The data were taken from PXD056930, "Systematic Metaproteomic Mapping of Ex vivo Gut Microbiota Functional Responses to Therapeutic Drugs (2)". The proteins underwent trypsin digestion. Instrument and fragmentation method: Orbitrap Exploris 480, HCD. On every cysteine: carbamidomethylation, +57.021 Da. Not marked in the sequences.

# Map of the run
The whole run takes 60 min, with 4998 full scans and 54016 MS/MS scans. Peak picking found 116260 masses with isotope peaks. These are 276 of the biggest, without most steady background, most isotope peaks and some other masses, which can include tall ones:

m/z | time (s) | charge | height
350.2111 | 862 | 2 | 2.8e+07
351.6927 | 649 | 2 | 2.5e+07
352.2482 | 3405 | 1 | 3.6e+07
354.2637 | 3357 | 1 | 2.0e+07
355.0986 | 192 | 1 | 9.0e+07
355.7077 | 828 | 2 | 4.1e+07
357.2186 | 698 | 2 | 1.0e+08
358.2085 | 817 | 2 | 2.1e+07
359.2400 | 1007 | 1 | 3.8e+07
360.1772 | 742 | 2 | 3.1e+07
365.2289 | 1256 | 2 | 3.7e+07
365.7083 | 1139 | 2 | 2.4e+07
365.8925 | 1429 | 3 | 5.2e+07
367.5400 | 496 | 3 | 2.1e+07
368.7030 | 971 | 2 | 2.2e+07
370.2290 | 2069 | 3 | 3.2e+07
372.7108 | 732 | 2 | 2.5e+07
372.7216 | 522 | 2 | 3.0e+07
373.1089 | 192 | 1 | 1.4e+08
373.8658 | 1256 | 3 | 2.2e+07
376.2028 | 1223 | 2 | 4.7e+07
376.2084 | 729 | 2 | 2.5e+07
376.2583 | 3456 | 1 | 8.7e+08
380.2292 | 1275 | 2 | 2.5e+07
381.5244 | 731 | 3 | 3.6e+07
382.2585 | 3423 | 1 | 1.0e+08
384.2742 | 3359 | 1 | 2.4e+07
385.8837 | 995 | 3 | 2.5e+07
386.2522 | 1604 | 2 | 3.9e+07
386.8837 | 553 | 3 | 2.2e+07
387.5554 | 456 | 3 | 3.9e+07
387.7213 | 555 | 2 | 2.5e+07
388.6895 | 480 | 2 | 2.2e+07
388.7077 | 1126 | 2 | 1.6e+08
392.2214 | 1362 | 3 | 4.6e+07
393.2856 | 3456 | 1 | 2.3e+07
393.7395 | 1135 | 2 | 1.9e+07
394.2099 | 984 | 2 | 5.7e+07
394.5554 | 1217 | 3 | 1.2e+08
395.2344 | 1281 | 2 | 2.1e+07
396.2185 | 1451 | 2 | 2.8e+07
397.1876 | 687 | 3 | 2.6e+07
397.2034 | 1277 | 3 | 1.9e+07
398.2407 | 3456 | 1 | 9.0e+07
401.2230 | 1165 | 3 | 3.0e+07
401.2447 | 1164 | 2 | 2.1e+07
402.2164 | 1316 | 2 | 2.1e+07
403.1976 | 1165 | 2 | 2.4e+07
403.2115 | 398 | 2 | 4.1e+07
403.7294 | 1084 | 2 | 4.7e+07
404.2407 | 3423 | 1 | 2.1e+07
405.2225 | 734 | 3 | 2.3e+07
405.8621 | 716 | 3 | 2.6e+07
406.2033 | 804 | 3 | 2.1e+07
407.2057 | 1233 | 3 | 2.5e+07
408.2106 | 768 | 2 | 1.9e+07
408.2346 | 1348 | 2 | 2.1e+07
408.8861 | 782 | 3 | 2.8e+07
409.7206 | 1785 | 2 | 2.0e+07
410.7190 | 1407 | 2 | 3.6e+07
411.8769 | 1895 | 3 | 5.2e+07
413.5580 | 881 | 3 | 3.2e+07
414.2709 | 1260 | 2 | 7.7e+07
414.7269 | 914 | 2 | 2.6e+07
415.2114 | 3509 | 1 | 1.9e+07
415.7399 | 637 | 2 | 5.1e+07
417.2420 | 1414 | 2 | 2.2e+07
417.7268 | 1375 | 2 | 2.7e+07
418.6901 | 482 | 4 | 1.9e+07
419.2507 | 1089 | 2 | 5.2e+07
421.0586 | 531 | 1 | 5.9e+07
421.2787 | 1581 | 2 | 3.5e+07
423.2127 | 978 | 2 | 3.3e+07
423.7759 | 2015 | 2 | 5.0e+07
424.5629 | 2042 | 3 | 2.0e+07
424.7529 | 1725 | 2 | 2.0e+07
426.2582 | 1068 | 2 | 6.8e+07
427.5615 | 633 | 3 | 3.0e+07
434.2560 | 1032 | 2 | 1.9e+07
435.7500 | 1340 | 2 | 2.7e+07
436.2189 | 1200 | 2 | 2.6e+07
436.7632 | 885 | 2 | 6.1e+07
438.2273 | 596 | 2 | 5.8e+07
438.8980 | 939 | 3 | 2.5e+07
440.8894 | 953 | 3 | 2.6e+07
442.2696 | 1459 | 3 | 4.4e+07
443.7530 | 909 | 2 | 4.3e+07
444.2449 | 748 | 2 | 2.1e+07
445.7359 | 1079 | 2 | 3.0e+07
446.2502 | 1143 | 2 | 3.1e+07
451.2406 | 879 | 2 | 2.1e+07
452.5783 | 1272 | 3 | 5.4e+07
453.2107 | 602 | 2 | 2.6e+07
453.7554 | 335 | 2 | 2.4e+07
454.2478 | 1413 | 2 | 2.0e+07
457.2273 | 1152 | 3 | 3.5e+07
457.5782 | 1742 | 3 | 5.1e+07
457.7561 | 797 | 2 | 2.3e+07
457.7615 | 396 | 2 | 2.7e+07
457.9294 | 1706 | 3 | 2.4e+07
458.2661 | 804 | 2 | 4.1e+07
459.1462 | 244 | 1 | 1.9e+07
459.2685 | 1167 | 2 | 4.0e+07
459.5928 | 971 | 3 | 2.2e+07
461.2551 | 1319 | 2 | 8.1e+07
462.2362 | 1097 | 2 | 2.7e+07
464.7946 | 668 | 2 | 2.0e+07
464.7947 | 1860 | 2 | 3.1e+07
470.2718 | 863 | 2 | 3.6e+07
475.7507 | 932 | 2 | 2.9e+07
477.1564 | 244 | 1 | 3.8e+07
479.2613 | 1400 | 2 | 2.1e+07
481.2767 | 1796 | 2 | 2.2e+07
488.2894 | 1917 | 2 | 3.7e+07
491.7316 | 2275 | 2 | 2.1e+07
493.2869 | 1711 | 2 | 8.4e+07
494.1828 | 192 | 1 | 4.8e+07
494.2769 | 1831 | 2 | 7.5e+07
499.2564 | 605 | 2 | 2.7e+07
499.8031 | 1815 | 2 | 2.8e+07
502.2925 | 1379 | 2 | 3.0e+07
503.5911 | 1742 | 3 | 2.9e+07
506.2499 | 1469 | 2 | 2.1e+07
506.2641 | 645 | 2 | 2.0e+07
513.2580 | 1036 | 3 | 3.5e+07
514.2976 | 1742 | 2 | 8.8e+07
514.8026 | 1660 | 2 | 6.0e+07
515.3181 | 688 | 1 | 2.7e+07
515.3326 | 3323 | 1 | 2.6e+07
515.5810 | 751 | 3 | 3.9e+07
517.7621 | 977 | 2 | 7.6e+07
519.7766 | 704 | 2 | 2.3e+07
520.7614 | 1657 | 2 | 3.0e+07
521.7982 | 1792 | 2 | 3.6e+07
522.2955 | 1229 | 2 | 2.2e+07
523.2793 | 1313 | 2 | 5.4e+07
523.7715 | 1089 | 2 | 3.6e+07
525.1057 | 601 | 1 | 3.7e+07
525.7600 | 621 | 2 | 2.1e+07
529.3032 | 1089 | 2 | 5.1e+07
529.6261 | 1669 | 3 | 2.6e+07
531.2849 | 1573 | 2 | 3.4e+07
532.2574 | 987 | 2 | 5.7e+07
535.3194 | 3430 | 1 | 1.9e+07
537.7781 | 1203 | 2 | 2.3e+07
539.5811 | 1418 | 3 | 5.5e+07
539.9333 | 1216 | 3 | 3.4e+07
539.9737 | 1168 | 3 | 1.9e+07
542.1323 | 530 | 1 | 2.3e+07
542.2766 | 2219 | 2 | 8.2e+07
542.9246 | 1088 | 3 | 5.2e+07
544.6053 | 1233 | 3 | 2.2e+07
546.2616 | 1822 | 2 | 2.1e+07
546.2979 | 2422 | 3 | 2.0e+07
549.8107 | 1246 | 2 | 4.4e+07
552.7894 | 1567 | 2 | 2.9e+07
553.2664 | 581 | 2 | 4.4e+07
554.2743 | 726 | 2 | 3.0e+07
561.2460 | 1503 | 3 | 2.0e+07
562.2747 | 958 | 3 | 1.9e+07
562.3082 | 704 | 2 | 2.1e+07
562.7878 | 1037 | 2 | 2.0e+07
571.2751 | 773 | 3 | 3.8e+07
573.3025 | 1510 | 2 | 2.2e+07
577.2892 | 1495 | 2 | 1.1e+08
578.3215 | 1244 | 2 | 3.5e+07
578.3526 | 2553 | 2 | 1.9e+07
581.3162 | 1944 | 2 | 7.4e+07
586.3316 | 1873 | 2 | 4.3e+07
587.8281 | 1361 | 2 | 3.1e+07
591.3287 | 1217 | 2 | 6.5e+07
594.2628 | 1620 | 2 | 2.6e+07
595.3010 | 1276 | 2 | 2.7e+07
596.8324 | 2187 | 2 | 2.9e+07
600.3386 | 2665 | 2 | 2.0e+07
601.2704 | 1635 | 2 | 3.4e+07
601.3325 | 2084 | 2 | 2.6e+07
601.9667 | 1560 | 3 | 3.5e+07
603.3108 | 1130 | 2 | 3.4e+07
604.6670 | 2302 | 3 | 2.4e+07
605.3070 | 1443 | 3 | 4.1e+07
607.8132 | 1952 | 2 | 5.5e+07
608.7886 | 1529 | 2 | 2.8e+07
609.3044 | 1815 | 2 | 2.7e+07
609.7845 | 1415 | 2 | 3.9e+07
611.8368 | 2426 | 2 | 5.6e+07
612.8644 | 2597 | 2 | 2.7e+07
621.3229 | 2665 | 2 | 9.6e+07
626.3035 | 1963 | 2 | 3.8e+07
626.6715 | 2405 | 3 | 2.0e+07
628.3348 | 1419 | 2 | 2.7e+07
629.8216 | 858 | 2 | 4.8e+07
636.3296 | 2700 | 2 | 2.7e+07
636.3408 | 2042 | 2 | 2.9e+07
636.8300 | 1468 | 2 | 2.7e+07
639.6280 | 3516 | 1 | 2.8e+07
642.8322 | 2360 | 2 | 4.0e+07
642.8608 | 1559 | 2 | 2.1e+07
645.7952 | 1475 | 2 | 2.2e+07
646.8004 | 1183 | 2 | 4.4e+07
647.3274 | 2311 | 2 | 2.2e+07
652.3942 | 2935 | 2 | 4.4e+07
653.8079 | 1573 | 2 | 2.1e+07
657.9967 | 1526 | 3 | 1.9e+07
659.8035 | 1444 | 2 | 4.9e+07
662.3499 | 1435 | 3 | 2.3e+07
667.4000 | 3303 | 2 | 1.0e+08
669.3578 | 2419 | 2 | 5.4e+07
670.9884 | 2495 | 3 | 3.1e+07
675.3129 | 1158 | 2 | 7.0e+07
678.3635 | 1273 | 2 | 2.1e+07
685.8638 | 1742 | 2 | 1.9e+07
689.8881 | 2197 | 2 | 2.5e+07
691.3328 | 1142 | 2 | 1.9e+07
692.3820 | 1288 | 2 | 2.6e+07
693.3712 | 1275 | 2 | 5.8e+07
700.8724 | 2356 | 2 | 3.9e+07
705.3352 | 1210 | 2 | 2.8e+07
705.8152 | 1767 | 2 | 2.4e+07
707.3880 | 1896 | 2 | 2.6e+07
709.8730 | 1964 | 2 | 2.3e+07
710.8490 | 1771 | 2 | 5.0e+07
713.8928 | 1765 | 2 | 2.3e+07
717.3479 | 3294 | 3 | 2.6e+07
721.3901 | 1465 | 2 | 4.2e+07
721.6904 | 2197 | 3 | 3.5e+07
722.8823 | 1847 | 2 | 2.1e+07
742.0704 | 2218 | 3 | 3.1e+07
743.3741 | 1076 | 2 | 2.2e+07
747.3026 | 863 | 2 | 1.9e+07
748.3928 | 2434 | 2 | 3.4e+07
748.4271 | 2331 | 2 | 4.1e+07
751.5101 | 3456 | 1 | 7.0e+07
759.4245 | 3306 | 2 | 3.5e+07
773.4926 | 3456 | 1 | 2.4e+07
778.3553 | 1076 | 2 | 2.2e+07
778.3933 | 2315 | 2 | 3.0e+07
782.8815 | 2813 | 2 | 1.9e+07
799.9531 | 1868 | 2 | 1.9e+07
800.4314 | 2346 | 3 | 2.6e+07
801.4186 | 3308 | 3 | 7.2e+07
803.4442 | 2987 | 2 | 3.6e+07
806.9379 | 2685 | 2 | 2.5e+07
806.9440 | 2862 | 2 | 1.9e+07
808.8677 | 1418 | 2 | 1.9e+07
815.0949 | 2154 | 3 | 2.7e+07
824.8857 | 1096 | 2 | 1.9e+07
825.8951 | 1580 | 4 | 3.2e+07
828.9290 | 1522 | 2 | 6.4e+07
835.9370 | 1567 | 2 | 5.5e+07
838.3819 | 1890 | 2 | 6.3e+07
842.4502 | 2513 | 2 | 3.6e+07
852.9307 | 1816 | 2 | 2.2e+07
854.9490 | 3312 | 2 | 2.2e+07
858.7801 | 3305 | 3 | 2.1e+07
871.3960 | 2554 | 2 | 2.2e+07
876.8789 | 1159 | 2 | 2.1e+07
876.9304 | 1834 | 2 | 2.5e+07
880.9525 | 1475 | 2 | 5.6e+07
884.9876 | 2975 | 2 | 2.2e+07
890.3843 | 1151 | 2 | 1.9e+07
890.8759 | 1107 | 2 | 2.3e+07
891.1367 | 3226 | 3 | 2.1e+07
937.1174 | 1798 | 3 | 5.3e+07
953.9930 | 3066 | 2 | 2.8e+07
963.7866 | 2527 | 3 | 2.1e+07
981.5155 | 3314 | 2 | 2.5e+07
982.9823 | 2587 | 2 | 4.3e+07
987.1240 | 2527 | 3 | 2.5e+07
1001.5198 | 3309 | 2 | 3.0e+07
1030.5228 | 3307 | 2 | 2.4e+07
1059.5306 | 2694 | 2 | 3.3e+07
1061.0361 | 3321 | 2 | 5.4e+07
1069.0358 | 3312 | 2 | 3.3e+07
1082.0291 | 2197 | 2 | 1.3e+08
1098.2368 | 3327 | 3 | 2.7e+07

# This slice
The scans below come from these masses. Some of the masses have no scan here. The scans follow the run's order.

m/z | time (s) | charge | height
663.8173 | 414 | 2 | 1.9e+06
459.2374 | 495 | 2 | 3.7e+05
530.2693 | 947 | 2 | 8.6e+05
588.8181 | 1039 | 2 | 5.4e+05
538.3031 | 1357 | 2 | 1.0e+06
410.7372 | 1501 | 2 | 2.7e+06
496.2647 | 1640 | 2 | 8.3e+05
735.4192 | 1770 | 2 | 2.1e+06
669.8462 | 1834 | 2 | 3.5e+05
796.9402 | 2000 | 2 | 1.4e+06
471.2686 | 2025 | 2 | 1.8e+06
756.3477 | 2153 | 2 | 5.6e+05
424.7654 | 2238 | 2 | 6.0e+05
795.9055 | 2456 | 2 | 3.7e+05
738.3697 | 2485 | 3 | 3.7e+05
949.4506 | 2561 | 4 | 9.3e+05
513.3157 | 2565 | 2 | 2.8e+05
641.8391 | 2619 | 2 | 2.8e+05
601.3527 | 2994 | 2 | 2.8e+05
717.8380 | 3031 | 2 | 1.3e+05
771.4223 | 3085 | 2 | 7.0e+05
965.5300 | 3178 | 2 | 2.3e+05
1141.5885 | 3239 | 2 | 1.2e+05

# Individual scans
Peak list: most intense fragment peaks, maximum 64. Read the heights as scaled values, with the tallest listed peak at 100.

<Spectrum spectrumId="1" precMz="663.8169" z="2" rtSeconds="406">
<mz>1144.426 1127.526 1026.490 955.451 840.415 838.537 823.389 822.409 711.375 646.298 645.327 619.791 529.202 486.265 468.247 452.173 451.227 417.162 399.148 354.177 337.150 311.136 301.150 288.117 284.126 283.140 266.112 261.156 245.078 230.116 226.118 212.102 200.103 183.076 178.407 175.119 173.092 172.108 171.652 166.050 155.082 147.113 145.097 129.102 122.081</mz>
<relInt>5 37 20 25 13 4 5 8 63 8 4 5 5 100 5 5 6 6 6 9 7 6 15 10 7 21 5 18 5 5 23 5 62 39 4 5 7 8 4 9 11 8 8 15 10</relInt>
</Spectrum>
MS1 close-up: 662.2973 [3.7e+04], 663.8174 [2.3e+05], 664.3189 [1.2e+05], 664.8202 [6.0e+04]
Putative peptide: AQTADEPQPQGGK, 0.99
Assigned peaks:
m/z 147.113: y1
m/z 261.156: y3
m/z 486.265: y5
m/z 711.375: y7
m/z 840.415: y8
m/z 955.451: y9
m/z 1026.490: y10
m/z 1127.526: y11
m/z 200.103: b2
m/z 301.150: b3
m/z 129.102: y1-H2O
m/z 822.409: y8-H2O
m/z 823.389: y8-NH3
m/z 619.791: y12-NH3 2+
m/z 183.076: b2-NH3
m/z 283.140: b3-H2O
m/z 284.126: b3-NH3
m/z 354.177: b4-H2O
m/z 172.108: a2
m/z 145.097: internal TA-CO
m/z 155.082: internal TA-H2O
m/z 173.092: internal TA
m/z 226.118: internal PQ
m/z 245.078: internal DE
m/z 288.117: internal TAD
m/z 417.162: internal TADE
m/z 451.227: internal PQPQ

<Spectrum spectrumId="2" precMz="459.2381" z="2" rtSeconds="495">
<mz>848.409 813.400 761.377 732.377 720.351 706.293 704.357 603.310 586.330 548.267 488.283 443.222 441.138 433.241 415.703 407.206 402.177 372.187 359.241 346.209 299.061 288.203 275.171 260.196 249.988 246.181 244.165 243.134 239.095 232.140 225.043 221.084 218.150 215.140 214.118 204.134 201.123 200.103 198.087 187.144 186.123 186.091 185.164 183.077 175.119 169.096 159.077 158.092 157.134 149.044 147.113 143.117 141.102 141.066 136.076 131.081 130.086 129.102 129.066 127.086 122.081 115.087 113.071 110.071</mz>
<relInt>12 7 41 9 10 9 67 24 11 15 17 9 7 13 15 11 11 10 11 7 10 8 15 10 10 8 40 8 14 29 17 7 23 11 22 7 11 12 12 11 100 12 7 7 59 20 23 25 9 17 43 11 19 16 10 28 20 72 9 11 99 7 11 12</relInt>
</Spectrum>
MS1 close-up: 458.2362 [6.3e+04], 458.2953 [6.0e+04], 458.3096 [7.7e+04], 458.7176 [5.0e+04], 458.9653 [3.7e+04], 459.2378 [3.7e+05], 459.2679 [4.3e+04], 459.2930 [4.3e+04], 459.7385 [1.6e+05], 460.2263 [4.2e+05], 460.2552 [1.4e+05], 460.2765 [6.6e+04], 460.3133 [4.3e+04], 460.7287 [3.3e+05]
Putative peptide: NVGVDSAGAK, 0.99
Assigned peaks:
m/z 147.113: y1
m/z 218.150: y2
m/z 275.171: y3
m/z 346.209: y4
m/z 433.241: y5
m/z 548.267: y6
m/z 704.357: y8
m/z 214.118: b2
m/z 129.102: y1-H2O
m/z 130.086: y1-NH3
m/z 201.123: y2-NH3
m/z 186.123: a2
m/z 200.103: internal AGA
Looks chimeric with: ASGTDEAIR, 2+, precursor 460.23. Ions: b2 159.077, y1 175.119, y2 288.203, y3 359.241, y4 488.283, y5 603.310, y7 761.377, y8 848.409

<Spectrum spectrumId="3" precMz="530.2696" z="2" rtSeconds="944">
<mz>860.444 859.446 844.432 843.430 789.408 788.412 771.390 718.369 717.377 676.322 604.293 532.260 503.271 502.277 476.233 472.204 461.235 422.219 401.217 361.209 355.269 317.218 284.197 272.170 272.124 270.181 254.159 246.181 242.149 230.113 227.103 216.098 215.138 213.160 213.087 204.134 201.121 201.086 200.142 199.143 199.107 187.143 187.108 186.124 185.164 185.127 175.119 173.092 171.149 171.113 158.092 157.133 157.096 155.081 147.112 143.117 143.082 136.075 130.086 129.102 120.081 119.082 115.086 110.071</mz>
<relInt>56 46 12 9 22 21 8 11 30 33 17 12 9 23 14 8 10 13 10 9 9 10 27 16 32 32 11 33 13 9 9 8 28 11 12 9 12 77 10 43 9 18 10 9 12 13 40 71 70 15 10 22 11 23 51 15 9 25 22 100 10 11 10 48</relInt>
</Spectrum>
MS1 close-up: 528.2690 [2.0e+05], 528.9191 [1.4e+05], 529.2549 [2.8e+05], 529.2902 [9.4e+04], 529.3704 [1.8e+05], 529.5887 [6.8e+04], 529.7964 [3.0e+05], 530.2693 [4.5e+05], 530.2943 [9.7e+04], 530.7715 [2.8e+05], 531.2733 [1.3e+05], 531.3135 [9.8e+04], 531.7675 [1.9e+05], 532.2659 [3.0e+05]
Putative peptide: AEAALQDDVK, 0.99
Assigned peaks:
m/z 147.112: y1
m/z 246.181: y2
m/z 361.209: y3
m/z 476.233: y4
m/z 604.293: y5
m/z 717.377: y6
m/z 788.412: y7
m/z 859.446: y8
m/z 201.086: b2
m/z 272.124: b3
m/z 129.102: y1-H2O
m/z 130.086: y1-NH3
m/z 771.390: y7-NH3
m/z 173.092: a2
m/z 472.204: internal LQDD

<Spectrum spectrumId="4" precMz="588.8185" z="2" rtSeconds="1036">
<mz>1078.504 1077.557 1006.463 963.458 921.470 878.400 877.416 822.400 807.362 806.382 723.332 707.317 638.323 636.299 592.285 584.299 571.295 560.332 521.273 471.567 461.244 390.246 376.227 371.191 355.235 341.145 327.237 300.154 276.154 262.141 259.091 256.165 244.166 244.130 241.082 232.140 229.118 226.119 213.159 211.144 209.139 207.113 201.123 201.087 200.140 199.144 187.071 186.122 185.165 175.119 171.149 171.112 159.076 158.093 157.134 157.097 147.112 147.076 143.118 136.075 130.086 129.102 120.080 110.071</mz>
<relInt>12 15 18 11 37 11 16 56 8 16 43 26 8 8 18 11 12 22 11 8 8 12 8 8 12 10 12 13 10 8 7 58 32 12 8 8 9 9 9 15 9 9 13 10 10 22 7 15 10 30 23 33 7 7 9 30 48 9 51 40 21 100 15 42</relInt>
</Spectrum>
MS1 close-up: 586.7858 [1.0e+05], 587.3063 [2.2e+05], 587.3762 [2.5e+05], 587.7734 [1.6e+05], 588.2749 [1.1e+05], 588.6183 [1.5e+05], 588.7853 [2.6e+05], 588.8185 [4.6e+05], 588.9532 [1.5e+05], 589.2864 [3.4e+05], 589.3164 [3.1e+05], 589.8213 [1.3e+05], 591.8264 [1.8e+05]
Putative peptide: VGVVVSDKMDK, 0.99
Assigned peaks:
m/z 147.112: y1
m/z 262.141: y2
m/z 521.273: y4
m/z 636.299: y5
m/z 723.332: y6
m/z 822.400: y7
m/z 921.470: y8
m/z 1077.557: y10
m/z 157.097: b2
m/z 256.165: b3
m/z 355.235: b4
m/z 130.086: y1-NH3
m/z 244.130: y2-H2O
m/z 129.102: a2
m/z 327.237: a4

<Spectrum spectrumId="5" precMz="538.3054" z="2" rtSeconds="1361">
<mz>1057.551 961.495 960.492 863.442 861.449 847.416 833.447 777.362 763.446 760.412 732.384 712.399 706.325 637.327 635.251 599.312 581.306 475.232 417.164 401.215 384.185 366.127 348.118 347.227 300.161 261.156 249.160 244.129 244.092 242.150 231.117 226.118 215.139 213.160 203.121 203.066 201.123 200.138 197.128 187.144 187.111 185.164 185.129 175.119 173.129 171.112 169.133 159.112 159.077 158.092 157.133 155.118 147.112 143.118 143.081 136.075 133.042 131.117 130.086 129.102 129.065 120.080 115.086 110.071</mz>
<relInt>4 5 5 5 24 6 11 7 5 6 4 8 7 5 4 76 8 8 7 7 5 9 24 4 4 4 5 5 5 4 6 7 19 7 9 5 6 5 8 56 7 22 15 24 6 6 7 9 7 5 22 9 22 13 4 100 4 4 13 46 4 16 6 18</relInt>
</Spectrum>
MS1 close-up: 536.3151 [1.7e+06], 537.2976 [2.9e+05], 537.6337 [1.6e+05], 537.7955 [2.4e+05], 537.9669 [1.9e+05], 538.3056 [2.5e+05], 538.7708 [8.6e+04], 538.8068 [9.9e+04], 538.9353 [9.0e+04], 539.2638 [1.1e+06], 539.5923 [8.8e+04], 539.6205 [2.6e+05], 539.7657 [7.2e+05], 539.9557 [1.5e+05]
Putative peptide: TLTADNITVK, 0.65
Assigned peaks:
m/z 147.112: y1
m/z 347.227: y3
m/z 760.412: y7
m/z 215.139: b2
m/z 129.102: y1-H2O
m/z 130.086: y1-NH3
m/z 197.128: b2-H2O
m/z 187.144: a2

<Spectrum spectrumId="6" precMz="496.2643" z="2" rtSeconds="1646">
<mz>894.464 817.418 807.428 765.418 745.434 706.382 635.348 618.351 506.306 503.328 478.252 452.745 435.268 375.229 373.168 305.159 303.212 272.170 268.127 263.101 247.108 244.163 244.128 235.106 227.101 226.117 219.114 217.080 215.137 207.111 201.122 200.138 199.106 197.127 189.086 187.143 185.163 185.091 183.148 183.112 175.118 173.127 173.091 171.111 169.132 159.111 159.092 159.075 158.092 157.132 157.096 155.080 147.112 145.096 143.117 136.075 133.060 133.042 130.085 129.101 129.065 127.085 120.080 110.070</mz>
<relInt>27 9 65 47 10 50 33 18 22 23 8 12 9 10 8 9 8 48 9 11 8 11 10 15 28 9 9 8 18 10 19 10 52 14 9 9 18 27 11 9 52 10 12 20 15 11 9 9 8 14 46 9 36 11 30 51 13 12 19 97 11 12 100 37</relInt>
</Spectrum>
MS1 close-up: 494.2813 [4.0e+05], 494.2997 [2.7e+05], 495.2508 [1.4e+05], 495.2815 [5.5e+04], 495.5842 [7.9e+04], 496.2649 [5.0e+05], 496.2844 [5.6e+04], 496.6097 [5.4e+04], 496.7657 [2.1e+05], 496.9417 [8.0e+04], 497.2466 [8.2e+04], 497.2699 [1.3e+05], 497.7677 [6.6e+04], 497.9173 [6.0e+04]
Putative peptide: SPTAEAIFR, 0.99
Assigned peaks:
m/z 175.118: y1
m/z 435.268: y3
m/z 506.306: y4
m/z 635.348: y5
m/z 706.382: y6
m/z 807.428: y7
m/z 452.745: y8 2+
m/z 185.091: b2
m/z 158.092: y1-NH3
m/z 305.159: y2-NH3
m/z 268.127: b3-H2O
m/z 157.096: a2
m/z 373.168: internal TAEA
m/z 120.080: immonium F

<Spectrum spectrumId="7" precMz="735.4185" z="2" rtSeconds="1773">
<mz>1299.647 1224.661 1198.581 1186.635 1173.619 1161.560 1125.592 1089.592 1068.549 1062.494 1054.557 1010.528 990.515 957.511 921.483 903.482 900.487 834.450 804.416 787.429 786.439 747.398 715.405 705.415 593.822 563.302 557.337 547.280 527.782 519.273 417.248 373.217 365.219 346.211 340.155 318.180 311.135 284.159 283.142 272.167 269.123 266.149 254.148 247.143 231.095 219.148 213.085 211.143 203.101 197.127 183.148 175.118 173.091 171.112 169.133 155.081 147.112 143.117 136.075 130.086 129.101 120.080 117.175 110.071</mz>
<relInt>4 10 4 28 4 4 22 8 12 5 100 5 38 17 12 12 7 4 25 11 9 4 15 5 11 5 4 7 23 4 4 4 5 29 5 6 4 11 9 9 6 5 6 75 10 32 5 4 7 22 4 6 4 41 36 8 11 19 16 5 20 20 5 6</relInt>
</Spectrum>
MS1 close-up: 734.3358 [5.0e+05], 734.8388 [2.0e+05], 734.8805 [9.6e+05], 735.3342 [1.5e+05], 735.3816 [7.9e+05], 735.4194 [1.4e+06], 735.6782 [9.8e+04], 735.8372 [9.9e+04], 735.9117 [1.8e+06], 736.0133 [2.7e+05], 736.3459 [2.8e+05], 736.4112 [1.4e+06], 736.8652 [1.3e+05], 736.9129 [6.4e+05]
Putative peptide: VAIPVSVGTVNTNAK, 0.99
Assigned peaks:
m/z 147.112: y1
m/z 547.280: y5
m/z 747.398: y7
m/z 804.416: y8
m/z 903.482: y9
m/z 990.515: y10
m/z 1089.592: y11
m/z 1186.635: y12
m/z 593.822: y12 2+
m/z 171.112: b2
m/z 129.101: y1-H2O
m/z 130.086: y1-NH3
m/z 143.117: a2
m/z 266.149: internal PVS-H2O
m/z 284.159: internal PVS

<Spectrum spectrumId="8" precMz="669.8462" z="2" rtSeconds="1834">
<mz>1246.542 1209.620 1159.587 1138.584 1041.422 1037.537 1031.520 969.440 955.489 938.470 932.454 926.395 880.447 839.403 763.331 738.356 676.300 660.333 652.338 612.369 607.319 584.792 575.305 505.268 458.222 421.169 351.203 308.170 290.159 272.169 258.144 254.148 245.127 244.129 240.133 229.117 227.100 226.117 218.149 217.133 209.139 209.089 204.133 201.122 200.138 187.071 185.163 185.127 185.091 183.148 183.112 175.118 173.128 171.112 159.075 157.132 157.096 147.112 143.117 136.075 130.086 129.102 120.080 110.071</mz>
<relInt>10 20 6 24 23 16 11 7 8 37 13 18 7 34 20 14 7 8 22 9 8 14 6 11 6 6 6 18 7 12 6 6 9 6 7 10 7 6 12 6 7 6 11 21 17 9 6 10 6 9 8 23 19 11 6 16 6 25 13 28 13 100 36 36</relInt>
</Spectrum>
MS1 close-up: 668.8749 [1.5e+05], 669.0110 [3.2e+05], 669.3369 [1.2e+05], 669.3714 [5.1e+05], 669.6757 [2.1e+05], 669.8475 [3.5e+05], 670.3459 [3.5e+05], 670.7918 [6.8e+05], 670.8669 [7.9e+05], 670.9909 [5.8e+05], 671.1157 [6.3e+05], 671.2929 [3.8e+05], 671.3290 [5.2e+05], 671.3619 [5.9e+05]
Putative peptide: GIHVDELVEEAK, 0.99
Assigned peaks:
m/z 147.112: y1
m/z 218.149: y2
m/z 575.305: y5
m/z 932.454: y8
m/z 1031.520: y9
m/z 584.792: y10 2+
m/z 171.112: b2
m/z 308.170: b3
m/z 129.102: y1-H2O
m/z 130.086: y1-NH3
m/z 200.138: y2-H2O
m/z 201.122: y2-NH3
m/z 458.222: y4-H2O
m/z 290.159: b3-H2O
m/z 143.117: a2
m/z 110.071: immonium H

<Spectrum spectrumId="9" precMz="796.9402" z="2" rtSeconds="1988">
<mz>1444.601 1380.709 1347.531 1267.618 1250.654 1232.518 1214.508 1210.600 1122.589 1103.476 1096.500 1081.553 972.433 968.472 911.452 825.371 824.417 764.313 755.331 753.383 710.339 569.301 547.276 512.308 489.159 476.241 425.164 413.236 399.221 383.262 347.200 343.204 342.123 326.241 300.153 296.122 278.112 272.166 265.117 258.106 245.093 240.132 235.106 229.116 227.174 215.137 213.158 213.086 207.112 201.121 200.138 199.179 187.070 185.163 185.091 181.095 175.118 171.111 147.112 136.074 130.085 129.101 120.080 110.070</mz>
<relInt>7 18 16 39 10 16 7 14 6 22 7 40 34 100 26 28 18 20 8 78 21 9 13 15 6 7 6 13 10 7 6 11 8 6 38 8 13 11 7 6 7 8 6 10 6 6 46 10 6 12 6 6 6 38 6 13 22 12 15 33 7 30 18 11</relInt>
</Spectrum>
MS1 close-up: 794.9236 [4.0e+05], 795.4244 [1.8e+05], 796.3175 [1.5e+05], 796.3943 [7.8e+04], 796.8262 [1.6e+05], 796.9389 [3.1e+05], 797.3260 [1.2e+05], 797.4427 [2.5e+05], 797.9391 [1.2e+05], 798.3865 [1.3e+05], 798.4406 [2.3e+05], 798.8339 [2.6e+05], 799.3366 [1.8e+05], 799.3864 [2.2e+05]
Putative peptide: LVIGEIGSAPSPEAPR, 0.99
Assigned peaks:
m/z 175.118: y1
m/z 272.166: y2
m/z 343.204: y3
m/z 569.301: y5
m/z 753.383: y7
m/z 824.417: y8
m/z 911.452: y9
m/z 968.472: y10
m/z 1081.553: y11
m/z 1210.600: y12
m/z 1267.618: y13
m/z 1380.709: y14
m/z 213.158: b2
m/z 326.241: b3
m/z 383.262: b4
m/z 512.308: b5
m/z 1250.654: b13
m/z 185.163: a2
m/z 171.111: internal IG
m/z 185.091: internal PS
m/z 187.070: internal GE
m/z 300.153: internal IGE
m/z 399.221: internal VIGE
m/z 413.236: internal IGEI
Looks chimeric with: M(+15.99)PDEMFDYAETAR, 2+, precursor 796.32. Ions: b2 245.093, y3 347.200, y4 476.241, b4 489.159, y5 547.276, y6 710.339, y7 825.371, y8 972.433, y9 1103.476, y10 1232.518, y12 1444.601

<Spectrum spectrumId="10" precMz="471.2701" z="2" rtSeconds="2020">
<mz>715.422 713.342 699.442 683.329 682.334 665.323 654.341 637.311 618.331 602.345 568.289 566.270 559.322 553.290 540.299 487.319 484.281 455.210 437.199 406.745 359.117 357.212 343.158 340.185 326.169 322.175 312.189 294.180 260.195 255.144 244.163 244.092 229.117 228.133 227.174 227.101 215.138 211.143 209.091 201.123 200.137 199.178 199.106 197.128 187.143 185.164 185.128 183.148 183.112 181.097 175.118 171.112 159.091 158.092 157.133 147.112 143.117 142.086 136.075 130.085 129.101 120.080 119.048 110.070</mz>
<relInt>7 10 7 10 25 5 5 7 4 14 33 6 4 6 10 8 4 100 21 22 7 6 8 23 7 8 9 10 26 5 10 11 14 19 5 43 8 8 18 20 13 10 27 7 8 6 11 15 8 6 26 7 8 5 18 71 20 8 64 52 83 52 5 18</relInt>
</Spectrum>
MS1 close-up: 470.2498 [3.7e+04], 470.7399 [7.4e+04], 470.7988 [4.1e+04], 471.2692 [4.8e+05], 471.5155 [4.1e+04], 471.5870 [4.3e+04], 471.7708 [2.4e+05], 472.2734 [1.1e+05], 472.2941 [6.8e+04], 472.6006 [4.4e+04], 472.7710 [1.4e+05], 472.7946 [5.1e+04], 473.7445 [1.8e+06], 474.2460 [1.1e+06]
Putative peptide: EPLEVNIK, 0.85
Assigned peaks:
m/z 147.112: y1
m/z 260.195: y2
m/z 602.345: y5
m/z 715.422: y6
m/z 406.745: y7 2+
m/z 227.101: b2
m/z 340.185: b3
m/z 568.289: b5
m/z 682.334: b6
m/z 129.101: y1-H2O
m/z 130.085: y1-NH3
m/z 357.212: y3-NH3
m/z 209.091: b2-H2O
m/z 322.175: b3-H2O
m/z 199.106: a2
m/z 312.189: a3
m/z 540.299: a5
m/z 654.341: a6
m/z 343.158: internal EVN
m/z 553.290: internal PLEVN

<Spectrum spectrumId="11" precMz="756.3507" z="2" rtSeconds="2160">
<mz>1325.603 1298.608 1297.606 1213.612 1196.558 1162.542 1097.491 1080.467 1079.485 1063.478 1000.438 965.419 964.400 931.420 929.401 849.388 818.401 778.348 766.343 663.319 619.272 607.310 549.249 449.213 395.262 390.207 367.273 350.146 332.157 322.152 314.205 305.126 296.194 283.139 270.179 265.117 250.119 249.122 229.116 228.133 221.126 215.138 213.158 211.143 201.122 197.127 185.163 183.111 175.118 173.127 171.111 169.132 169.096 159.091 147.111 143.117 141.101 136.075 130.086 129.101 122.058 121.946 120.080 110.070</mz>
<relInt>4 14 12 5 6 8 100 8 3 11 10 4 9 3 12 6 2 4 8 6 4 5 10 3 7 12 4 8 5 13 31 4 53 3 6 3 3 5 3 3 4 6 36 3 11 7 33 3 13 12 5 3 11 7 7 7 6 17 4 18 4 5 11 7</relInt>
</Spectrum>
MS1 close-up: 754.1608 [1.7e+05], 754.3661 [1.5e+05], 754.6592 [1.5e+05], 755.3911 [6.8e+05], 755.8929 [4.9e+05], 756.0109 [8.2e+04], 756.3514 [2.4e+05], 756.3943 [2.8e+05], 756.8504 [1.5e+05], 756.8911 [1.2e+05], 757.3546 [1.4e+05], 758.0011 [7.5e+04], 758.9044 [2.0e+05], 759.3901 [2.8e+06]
Putative peptide: WYVVDADGCTLGR, 0.99
Assigned peaks:
m/z 175.118: y1
m/z 332.157: y6 2+
m/z 778.348: y7
m/z 964.400: y9
m/z 1063.478: y10
m/z 1162.542: y11
m/z 1325.603: y12
m/z 350.146: b2
m/z 449.213: b3
m/z 663.319: b5
m/z 849.388: b7
m/z 322.152: a2
m/z 136.075: immonium Y
m/z 159.091: immonium W

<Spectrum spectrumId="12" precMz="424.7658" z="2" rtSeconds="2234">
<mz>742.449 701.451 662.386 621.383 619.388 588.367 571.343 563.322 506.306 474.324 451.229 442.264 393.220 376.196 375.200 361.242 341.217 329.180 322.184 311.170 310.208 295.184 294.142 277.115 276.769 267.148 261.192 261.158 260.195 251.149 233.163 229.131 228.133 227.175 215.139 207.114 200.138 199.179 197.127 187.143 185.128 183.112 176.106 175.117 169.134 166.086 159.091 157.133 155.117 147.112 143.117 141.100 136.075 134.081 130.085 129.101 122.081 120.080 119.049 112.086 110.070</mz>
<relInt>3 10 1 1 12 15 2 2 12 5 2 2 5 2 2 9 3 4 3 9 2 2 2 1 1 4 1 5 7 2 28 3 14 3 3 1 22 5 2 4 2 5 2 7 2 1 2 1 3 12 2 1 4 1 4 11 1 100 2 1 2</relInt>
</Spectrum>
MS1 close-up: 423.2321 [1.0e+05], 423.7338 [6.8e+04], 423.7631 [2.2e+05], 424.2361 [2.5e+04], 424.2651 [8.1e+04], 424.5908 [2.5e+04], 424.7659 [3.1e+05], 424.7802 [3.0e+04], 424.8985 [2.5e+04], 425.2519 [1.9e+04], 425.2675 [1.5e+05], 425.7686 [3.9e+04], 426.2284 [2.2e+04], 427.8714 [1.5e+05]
Putative peptide: FLNLTLK, 0.99
Assigned peaks:
m/z 147.112: y1
m/z 260.195: y2
m/z 361.242: y3
m/z 474.324: y4
m/z 588.367: y5
m/z 701.451: y6
m/z 261.158: b2
m/z 375.200: b3
m/z 129.101: y1-H2O
m/z 130.085: y1-NH3
m/z 571.343: y5-NH3
m/z 233.163: a2
m/z 187.143: internal LT-CO
m/z 197.127: internal LT-H2O
m/z 200.138: internal LN-CO
m/z 215.139: internal LT
m/z 228.133: internal LN
m/z 311.170: internal NLT-H2O
m/z 329.180: internal NLT
m/z 341.217: internal LNL
m/z 442.264: internal LNLT
m/z 120.080: immonium F

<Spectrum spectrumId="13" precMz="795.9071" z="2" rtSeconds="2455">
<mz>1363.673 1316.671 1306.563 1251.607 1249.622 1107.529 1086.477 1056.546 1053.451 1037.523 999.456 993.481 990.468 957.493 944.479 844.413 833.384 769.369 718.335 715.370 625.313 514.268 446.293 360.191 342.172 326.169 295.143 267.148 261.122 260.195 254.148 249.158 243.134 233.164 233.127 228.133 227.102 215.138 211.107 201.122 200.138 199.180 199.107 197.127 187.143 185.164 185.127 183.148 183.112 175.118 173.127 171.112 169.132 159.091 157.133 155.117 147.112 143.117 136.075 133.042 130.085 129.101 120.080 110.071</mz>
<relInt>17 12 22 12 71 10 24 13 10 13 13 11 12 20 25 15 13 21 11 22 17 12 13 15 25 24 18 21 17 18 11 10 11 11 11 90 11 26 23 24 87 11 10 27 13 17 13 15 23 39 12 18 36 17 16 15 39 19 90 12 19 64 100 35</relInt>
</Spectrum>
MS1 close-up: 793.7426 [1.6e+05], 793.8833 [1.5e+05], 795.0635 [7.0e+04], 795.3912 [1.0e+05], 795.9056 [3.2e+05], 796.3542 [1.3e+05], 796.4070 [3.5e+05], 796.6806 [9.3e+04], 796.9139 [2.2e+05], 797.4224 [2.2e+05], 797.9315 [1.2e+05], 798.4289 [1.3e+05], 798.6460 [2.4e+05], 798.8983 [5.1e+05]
Putative peptide: NLNPDDFETVSVLK, 0.90
Assigned peaks:
m/z 147.112: y1
m/z 260.195: y2
m/z 446.293: y4
m/z 1249.622: y11
m/z 625.313: y11 2+
m/z 1363.673: y12
m/z 228.133: b2
m/z 342.172: b3
m/z 129.101: y1-H2O
m/z 130.085: y1-NH3
m/z 211.107: b2-NH3
m/z 200.138: a2
m/z 120.080: immonium F

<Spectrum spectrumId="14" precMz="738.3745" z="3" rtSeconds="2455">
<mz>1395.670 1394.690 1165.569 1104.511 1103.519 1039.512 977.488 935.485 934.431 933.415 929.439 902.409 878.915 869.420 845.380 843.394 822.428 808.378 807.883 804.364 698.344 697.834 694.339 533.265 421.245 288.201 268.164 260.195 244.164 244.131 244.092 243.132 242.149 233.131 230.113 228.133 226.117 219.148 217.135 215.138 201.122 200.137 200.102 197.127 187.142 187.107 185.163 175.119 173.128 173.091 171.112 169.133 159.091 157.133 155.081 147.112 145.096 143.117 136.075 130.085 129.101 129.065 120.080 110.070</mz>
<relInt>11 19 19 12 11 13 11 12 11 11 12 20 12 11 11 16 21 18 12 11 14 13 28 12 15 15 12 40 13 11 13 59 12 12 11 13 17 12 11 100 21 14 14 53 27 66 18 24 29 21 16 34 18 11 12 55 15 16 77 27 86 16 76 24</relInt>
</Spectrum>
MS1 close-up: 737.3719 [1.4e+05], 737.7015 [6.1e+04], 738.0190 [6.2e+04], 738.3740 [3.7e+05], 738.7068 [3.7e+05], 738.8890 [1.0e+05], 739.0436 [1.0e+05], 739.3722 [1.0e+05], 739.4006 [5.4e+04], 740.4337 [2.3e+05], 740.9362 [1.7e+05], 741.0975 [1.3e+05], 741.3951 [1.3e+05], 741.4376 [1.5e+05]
Putative peptide: ELLTAAGYTQDDIKGFDDLK, 0.99
Assigned peaks:
m/z 147.112: y1
m/z 260.195: y2
m/z 694.339: y6
m/z 822.428: y7
m/z 1165.569: y10
m/z 1394.690: y12
m/z 697.834: y12 2+
m/z 807.883: y14 2+
m/z 843.394: y15 2+
m/z 878.915: y16 2+
m/z 929.439: y17 2+
m/z 243.132: b2
m/z 129.101: y1-H2O
m/z 130.085: y1-NH3
m/z 215.138: a2
m/z 129.065: internal AG
m/z 145.096: internal TA-CO
m/z 155.081: internal TA-H2O
m/z 173.091: internal TA
m/z 200.102: internal AAG
m/z 230.113: internal TQ
m/z 244.092: internal QD
m/z 120.080: immonium F
m/z 136.075: immonium Y
m/z 808.378: y14 2+ isotope

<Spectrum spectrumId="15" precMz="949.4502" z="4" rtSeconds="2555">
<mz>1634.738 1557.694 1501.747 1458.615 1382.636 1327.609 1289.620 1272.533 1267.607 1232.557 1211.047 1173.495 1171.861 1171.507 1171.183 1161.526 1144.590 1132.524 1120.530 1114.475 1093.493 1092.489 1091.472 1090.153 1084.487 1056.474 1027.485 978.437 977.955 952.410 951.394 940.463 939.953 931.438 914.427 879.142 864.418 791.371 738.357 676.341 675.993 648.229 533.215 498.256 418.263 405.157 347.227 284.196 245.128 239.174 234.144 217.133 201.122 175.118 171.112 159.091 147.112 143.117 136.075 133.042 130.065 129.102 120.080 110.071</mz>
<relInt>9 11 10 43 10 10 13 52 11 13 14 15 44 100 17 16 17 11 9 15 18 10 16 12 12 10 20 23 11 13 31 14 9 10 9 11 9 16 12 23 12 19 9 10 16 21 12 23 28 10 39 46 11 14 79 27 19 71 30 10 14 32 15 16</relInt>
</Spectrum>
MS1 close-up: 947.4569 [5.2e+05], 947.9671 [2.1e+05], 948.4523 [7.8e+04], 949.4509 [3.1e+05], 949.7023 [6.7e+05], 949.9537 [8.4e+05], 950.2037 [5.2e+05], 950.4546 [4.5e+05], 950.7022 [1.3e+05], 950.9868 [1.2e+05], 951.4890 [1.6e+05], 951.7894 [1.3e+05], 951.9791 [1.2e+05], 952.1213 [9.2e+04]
Putative peptide: GILPFCQDTGTAIVHGEKGQQVWTGYCDEEAISK, 0.99
Assigned peaks:
m/z 147.112: y1
m/z 234.144: y2
m/z 347.227: y3
m/z 418.263: y4
m/z 676.341: y6
m/z 791.371: y7
m/z 951.394: y8
m/z 1114.475: y9
m/z 1171.507: y10
m/z 1272.533: y11
m/z 1458.615: y12
m/z 1557.694: y13
m/z 1161.526: y20 2+
m/z 1211.047: y21 2+
m/z 1267.607: y22 2+
m/z 1171.183: y31 3+
m/z 171.112: b2
m/z 284.196: b3
m/z 931.438: b8
m/z 129.102: y1-H2O
m/z 201.122: y4-NH3 2+
m/z 1084.487: y19-NH3 2+
m/z 143.117: a2
m/z 217.133: internal PF-CO
m/z 245.128: internal PF
m/z 405.157: internal PFC
m/z 533.215: internal PFCQ
m/z 110.071: immonium H
m/z 120.080: immonium F
m/z 133.042: immonium C(cam)
m/z 136.075: immonium Y
m/z 159.091: immonium W

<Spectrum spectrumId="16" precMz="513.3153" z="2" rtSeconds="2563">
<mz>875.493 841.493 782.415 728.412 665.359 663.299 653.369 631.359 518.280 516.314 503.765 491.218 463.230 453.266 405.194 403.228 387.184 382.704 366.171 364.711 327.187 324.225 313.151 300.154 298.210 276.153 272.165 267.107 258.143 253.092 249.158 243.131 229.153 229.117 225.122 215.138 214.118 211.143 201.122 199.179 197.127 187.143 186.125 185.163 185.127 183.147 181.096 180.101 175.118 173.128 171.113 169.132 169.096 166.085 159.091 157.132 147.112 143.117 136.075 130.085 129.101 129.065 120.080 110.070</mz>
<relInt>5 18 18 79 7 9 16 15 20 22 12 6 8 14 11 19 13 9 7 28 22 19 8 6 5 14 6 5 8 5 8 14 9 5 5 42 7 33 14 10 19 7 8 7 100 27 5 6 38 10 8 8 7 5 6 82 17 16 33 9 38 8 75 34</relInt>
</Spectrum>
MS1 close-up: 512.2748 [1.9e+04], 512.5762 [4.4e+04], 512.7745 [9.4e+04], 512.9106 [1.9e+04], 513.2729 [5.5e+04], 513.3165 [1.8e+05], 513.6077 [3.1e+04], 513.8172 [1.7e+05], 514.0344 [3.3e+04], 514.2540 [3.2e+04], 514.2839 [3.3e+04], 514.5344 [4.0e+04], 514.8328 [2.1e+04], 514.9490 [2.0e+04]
Putative peptide: ALLPLLEEK, 0.99
Assigned peaks:
m/z 147.112: y1
m/z 276.153: y2
m/z 405.194: y3
m/z 518.280: y4
m/z 631.359: y5
m/z 728.412: y6
m/z 364.711: y6 2+
m/z 841.493: y7
m/z 185.127: b2
m/z 298.210: b3
m/z 129.101: y1-H2O
m/z 130.085: y1-NH3
m/z 258.143: y2-H2O
m/z 387.184: y3-H2O
m/z 157.132: a2
m/z 324.225: internal LLP
m/z 453.266: internal PLLE

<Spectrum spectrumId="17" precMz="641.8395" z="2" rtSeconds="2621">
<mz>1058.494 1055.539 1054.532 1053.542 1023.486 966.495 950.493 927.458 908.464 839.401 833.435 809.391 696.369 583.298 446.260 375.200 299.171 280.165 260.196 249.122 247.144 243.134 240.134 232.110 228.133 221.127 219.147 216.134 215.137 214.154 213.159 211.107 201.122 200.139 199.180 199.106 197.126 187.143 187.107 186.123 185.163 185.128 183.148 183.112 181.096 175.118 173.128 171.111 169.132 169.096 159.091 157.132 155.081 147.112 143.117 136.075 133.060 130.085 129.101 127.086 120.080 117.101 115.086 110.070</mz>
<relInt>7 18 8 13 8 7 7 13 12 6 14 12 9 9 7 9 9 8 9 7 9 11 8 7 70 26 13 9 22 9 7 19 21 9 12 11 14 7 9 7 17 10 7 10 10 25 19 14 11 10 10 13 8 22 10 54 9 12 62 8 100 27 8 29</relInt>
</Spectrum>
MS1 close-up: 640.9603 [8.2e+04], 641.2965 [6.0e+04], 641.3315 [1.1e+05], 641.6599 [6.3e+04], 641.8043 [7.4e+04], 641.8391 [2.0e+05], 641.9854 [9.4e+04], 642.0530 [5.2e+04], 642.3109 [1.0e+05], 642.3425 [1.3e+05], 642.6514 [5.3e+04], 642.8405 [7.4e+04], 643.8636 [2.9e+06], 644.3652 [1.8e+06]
Putative peptide: VQFVADEFSKL, 0.60
Assigned peaks:
m/z 260.196: y2
m/z 809.391: y7
m/z 908.464: y8
m/z 1055.539: y9
m/z 228.133: b2
m/z 375.200: b3
m/z 1023.486: b9
m/z 583.298: y10-H2O 2+
m/z 211.107: b2-NH3
m/z 200.139: a2
m/z 120.080: immonium F

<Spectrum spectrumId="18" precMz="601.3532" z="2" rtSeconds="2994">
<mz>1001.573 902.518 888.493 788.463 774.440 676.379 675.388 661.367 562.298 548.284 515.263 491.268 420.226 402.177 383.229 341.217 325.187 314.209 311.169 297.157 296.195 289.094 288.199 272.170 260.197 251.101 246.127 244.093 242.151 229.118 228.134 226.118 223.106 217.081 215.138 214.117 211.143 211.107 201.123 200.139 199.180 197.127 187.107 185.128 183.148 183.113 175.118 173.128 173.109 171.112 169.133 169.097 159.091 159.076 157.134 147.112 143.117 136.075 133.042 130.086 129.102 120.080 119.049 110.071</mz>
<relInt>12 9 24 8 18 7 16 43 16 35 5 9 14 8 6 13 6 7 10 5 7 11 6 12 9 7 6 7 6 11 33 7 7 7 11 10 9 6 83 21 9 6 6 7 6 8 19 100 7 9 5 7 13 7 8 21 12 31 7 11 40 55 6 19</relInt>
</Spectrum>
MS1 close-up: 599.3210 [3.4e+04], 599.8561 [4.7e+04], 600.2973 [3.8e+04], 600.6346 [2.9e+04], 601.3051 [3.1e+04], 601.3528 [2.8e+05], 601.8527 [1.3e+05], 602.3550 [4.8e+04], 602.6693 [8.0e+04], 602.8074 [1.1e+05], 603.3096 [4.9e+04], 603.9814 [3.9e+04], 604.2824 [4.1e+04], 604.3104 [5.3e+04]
Putative peptide: SLVNIIAACIK, 0.99
Assigned peaks:
m/z 147.112: y1
m/z 260.197: y2
m/z 420.226: y3
m/z 491.268: y4
m/z 562.298: y5
m/z 675.388: y6
m/z 788.463: y7
m/z 902.518: y8
m/z 1001.573: y9
m/z 201.123: b2
m/z 129.102: y1-H2O
m/z 130.086: y1-NH3
m/z 183.113: b2-H2O
m/z 173.128: a2
m/z 341.217: internal NII
m/z 133.042: immonium C(cam)

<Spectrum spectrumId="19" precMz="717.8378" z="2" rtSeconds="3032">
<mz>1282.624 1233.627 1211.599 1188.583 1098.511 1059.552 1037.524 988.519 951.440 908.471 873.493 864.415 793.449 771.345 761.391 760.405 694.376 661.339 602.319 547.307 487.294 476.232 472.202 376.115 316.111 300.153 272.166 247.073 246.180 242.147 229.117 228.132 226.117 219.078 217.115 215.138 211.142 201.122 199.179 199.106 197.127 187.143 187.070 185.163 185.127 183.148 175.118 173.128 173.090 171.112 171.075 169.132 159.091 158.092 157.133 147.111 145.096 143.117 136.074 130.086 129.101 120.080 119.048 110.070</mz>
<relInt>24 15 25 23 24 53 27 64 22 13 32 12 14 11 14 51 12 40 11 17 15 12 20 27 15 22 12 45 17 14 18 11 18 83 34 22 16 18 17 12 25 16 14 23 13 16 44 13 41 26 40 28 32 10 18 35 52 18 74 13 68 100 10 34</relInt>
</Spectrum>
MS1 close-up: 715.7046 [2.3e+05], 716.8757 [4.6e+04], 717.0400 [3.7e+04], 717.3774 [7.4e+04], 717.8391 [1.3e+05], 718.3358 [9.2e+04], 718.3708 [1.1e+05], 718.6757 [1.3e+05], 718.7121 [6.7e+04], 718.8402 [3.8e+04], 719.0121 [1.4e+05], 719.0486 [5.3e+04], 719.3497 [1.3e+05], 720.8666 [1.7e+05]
Putative peptide: DMEADLVNQLMR, 0.99
Assigned peaks:
m/z 175.118: y1
m/z 547.307: y4
m/z 661.339: y5
m/z 760.405: y6
m/z 873.493: y7
m/z 988.519: y8
m/z 1059.552: y9
m/z 1188.583: y10
m/z 247.073: b2
m/z 376.115: b3
m/z 158.092: y1-NH3
m/z 219.078: a2
m/z 300.153: internal ADL
m/z 316.111: internal EAD
Looks chimeric with: TALGNDYHALFSFDDALAGR, 3+, precursor 718.68. Ions: b2 173.090, y5 487.294, y6 602.319, y8 864.415, y10 1098.511, y11 1211.599

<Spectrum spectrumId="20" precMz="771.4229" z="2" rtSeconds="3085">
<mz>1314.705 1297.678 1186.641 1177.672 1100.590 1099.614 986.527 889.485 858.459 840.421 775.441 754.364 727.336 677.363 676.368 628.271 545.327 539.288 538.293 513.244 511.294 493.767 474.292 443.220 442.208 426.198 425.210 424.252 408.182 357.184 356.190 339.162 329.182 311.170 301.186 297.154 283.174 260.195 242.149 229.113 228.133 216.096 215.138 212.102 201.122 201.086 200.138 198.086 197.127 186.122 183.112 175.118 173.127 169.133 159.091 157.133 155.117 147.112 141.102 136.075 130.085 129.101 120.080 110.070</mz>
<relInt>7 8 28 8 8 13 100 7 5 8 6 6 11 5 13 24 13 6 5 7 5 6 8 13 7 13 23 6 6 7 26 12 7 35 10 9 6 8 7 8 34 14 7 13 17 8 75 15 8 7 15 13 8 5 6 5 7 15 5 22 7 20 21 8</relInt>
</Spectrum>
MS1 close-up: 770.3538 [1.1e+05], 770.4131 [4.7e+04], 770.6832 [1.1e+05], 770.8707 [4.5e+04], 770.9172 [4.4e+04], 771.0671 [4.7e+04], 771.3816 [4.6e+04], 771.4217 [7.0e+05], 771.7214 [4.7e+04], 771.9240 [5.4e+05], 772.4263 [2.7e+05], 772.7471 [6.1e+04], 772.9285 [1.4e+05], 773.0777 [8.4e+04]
Putative peptide: NLQSLPNVMADVLK, 0.99
Assigned peaks:
m/z 147.112: y1
m/z 260.195: y2
m/z 474.292: y4
m/z 545.327: y5
m/z 676.368: y6
m/z 775.441: y7
m/z 889.485: y8
m/z 986.527: y9
m/z 493.767: y9 2+
m/z 1099.614: y10
m/z 1186.641: y11
m/z 1314.705: y12
m/z 228.133: b2
m/z 356.190: b3
m/z 443.220: b4
m/z 129.101: y1-H2O
m/z 130.085: y1-NH3
m/z 1297.678: y12-NH3
m/z 339.162: b3-NH3
m/z 425.210: b4-H2O
m/z 426.198: b4-NH3
m/z 538.293: b5-H2O
m/z 200.138: a2
m/z 173.127: internal SL-CO
m/z 183.112: internal SL-H2O
m/z 198.086: internal QS-H2O
m/z 201.122: internal SL
m/z 212.102: internal PN
m/z 216.096: internal QS
m/z 242.149: internal LQ
m/z 311.170: internal PNV
m/z 329.182: internal LQS
m/z 424.252: internal LPNV
m/z 442.208: internal PNVM
m/z 513.244: internal PNVMA
m/z 628.271: internal PNVMAD

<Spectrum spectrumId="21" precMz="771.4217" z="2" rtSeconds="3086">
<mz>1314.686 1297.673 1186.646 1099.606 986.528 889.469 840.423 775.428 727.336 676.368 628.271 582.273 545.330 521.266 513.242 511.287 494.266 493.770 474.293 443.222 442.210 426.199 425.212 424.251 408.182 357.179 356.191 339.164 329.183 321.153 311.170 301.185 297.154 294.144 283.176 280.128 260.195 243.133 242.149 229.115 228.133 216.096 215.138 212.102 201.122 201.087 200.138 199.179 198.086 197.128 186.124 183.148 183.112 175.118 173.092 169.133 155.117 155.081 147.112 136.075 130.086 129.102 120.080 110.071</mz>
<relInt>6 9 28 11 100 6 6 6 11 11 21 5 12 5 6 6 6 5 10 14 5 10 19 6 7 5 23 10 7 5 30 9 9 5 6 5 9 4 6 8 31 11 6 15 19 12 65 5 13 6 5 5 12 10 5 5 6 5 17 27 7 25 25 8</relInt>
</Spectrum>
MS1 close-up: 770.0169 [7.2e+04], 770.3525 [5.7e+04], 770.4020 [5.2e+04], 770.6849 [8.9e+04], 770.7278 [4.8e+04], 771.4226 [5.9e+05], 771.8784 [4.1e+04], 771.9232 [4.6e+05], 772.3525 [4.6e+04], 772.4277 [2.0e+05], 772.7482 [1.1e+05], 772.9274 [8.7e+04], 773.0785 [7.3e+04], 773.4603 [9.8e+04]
The same precursor as scan 20 and at about the same time. The peaks in common include scan 20's y6, y7, y8, y9, y9 2+, y10, y11 and y12.
Putative peptide: NLQSLPNVMADVLK, 0.99
Assigned peaks:
m/z 147.112: y1
m/z 260.195: y2
m/z 474.293: y4
m/z 545.330: y5
m/z 676.368: y6
m/z 775.428: y7
m/z 889.469: y8
m/z 986.528: y9
m/z 493.770: y9 2+
m/z 1099.606: y10
m/z 1186.646: y11
m/z 1314.686: y12
m/z 228.133: b2
m/z 356.191: b3
m/z 443.222: b4
m/z 129.102: y1-H2O
m/z 130.086: y1-NH3
m/z 1297.673: y12-NH3
m/z 339.164: b3-NH3
m/z 425.212: b4-H2O
m/z 426.199: b4-NH3
m/z 200.138: a2
m/z 183.112: internal SL-H2O
m/z 198.086: internal QS-H2O
m/z 201.122: internal SL
m/z 212.102: internal PN
m/z 216.096: internal QS
m/z 242.149: internal LQ
m/z 311.170: internal PNV
m/z 329.183: internal LQS
m/z 424.251: internal LPNV
m/z 442.210: internal PNVM
m/z 628.271: internal PNVMAD

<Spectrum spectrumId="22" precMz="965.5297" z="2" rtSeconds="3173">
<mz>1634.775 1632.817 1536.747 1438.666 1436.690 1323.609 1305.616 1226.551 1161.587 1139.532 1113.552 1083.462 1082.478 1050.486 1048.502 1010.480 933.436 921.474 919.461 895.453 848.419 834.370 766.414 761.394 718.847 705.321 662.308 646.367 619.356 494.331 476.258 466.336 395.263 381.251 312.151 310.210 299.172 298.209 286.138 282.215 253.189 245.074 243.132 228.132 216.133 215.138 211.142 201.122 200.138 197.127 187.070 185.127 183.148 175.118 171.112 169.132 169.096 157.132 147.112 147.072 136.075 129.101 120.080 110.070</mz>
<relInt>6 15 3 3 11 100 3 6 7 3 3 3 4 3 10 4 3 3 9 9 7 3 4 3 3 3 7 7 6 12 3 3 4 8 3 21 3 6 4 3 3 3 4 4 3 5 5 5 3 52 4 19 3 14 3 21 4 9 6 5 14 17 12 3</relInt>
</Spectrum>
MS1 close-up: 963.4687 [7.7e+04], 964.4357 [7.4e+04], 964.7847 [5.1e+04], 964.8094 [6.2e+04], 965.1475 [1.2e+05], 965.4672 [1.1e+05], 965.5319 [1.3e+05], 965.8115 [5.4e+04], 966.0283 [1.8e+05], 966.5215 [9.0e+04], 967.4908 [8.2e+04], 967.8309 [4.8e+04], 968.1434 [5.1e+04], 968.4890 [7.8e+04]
Putative peptide: ALLPVIPSEDEFPYAIR, 0.90
Assigned peaks:
m/z 175.118: y1
m/z 619.356: y5
m/z 766.414: y6
m/z 895.453: y7
m/z 1010.480: y8
m/z 1139.532: y9
m/z 1226.551: y10
m/z 1323.609: y11
m/z 662.308: y11 2+
m/z 1436.690: y12
m/z 718.847: y12 2+
m/z 1632.817: y14
m/z 185.127: b2
m/z 298.209: b3
m/z 395.263: b4
m/z 494.331: b5
m/z 1305.616: y11-H2O
m/z 921.474: y16-NH3 2+
m/z 157.132: a2
m/z 466.336: a5
m/z 169.132: internal PV-CO
m/z 183.148: internal LP-CO
m/z 197.127: internal PV
m/z 211.142: internal LP
m/z 245.074: internal ED
m/z 310.210: internal LPV
m/z 120.080: immonium F
m/z 136.075: immonium Y

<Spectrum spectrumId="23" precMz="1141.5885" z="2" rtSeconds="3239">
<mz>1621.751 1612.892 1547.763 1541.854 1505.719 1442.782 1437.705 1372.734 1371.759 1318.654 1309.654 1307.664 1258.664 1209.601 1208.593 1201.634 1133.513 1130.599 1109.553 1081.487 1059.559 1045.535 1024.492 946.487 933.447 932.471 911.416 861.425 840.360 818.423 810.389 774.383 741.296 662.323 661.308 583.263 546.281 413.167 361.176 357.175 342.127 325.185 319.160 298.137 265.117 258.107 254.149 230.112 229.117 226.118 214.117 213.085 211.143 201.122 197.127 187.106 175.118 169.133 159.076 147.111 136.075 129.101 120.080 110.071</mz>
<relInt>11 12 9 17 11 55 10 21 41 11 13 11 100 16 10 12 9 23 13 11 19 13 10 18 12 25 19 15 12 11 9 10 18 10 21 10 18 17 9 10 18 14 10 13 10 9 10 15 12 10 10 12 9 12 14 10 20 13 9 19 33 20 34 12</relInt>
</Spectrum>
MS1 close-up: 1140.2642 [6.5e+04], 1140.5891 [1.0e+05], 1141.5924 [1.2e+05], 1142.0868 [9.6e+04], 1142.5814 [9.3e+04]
Putative peptide: DVNPDEAVAIGAAIQGSVLTGER, 0.99
Assigned peaks:
m/z 175.118: y1
m/z 361.176: y3
m/z 818.423: y8
m/z 946.487: y9
m/z 1059.559: y10
m/z 1130.599: y11
m/z 1201.634: y12
m/z 1258.664: y13
m/z 1371.759: y14
m/z 1442.782: y15
m/z 1541.854: y16
m/z 1612.892: y17
m/z 741.296: b7
m/z 840.360: b8
m/z 911.416: b9
m/z 1024.492: b10
m/z 1081.487: b11
m/z 1318.654: b14-H2O
m/z 187.106: a2
m/z 342.127: internal PDE
m/z 583.263: internal PDEAVA

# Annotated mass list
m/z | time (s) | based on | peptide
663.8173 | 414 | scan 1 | AQTADEPQPQGGK
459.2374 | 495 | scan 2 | NVGVDSAGAK
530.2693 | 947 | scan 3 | AEAALQDDVK
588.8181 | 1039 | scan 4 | VGVVVSDKMDK
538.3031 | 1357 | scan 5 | TLTADNITVK (uncertain)
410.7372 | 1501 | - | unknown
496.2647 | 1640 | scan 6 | SPTAEAIFR
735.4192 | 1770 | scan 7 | VAIPVSVGTVNTNAK
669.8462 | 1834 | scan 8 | GIHVDELVEEAK
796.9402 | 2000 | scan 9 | LVIGEIGSAPSPEAPR
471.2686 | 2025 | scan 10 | EPLEVNIK
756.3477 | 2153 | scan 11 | WYVVDADGCTLGR
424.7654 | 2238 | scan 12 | FLNLTLK
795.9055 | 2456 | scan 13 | NLNPDDFETVSVLK
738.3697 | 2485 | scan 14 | ELLTAAGYTQDDIKGFDDLK
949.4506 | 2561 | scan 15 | GILPFCQDTGTAIVHGEKGQQVWTGYCDEEAISK
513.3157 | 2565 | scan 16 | ALLPLLEEK
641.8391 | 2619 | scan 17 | VQFVADEFSKL (uncertain)
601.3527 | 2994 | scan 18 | SLVNIIAACIK
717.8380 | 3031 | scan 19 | DMEADLVNQLMR
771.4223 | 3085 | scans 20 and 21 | NLQSLPNVMADVLK
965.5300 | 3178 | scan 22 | ALLPVIPSEDEFPYAIR
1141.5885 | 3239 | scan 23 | DVNPDEAVAIGAAIQGSVLTGER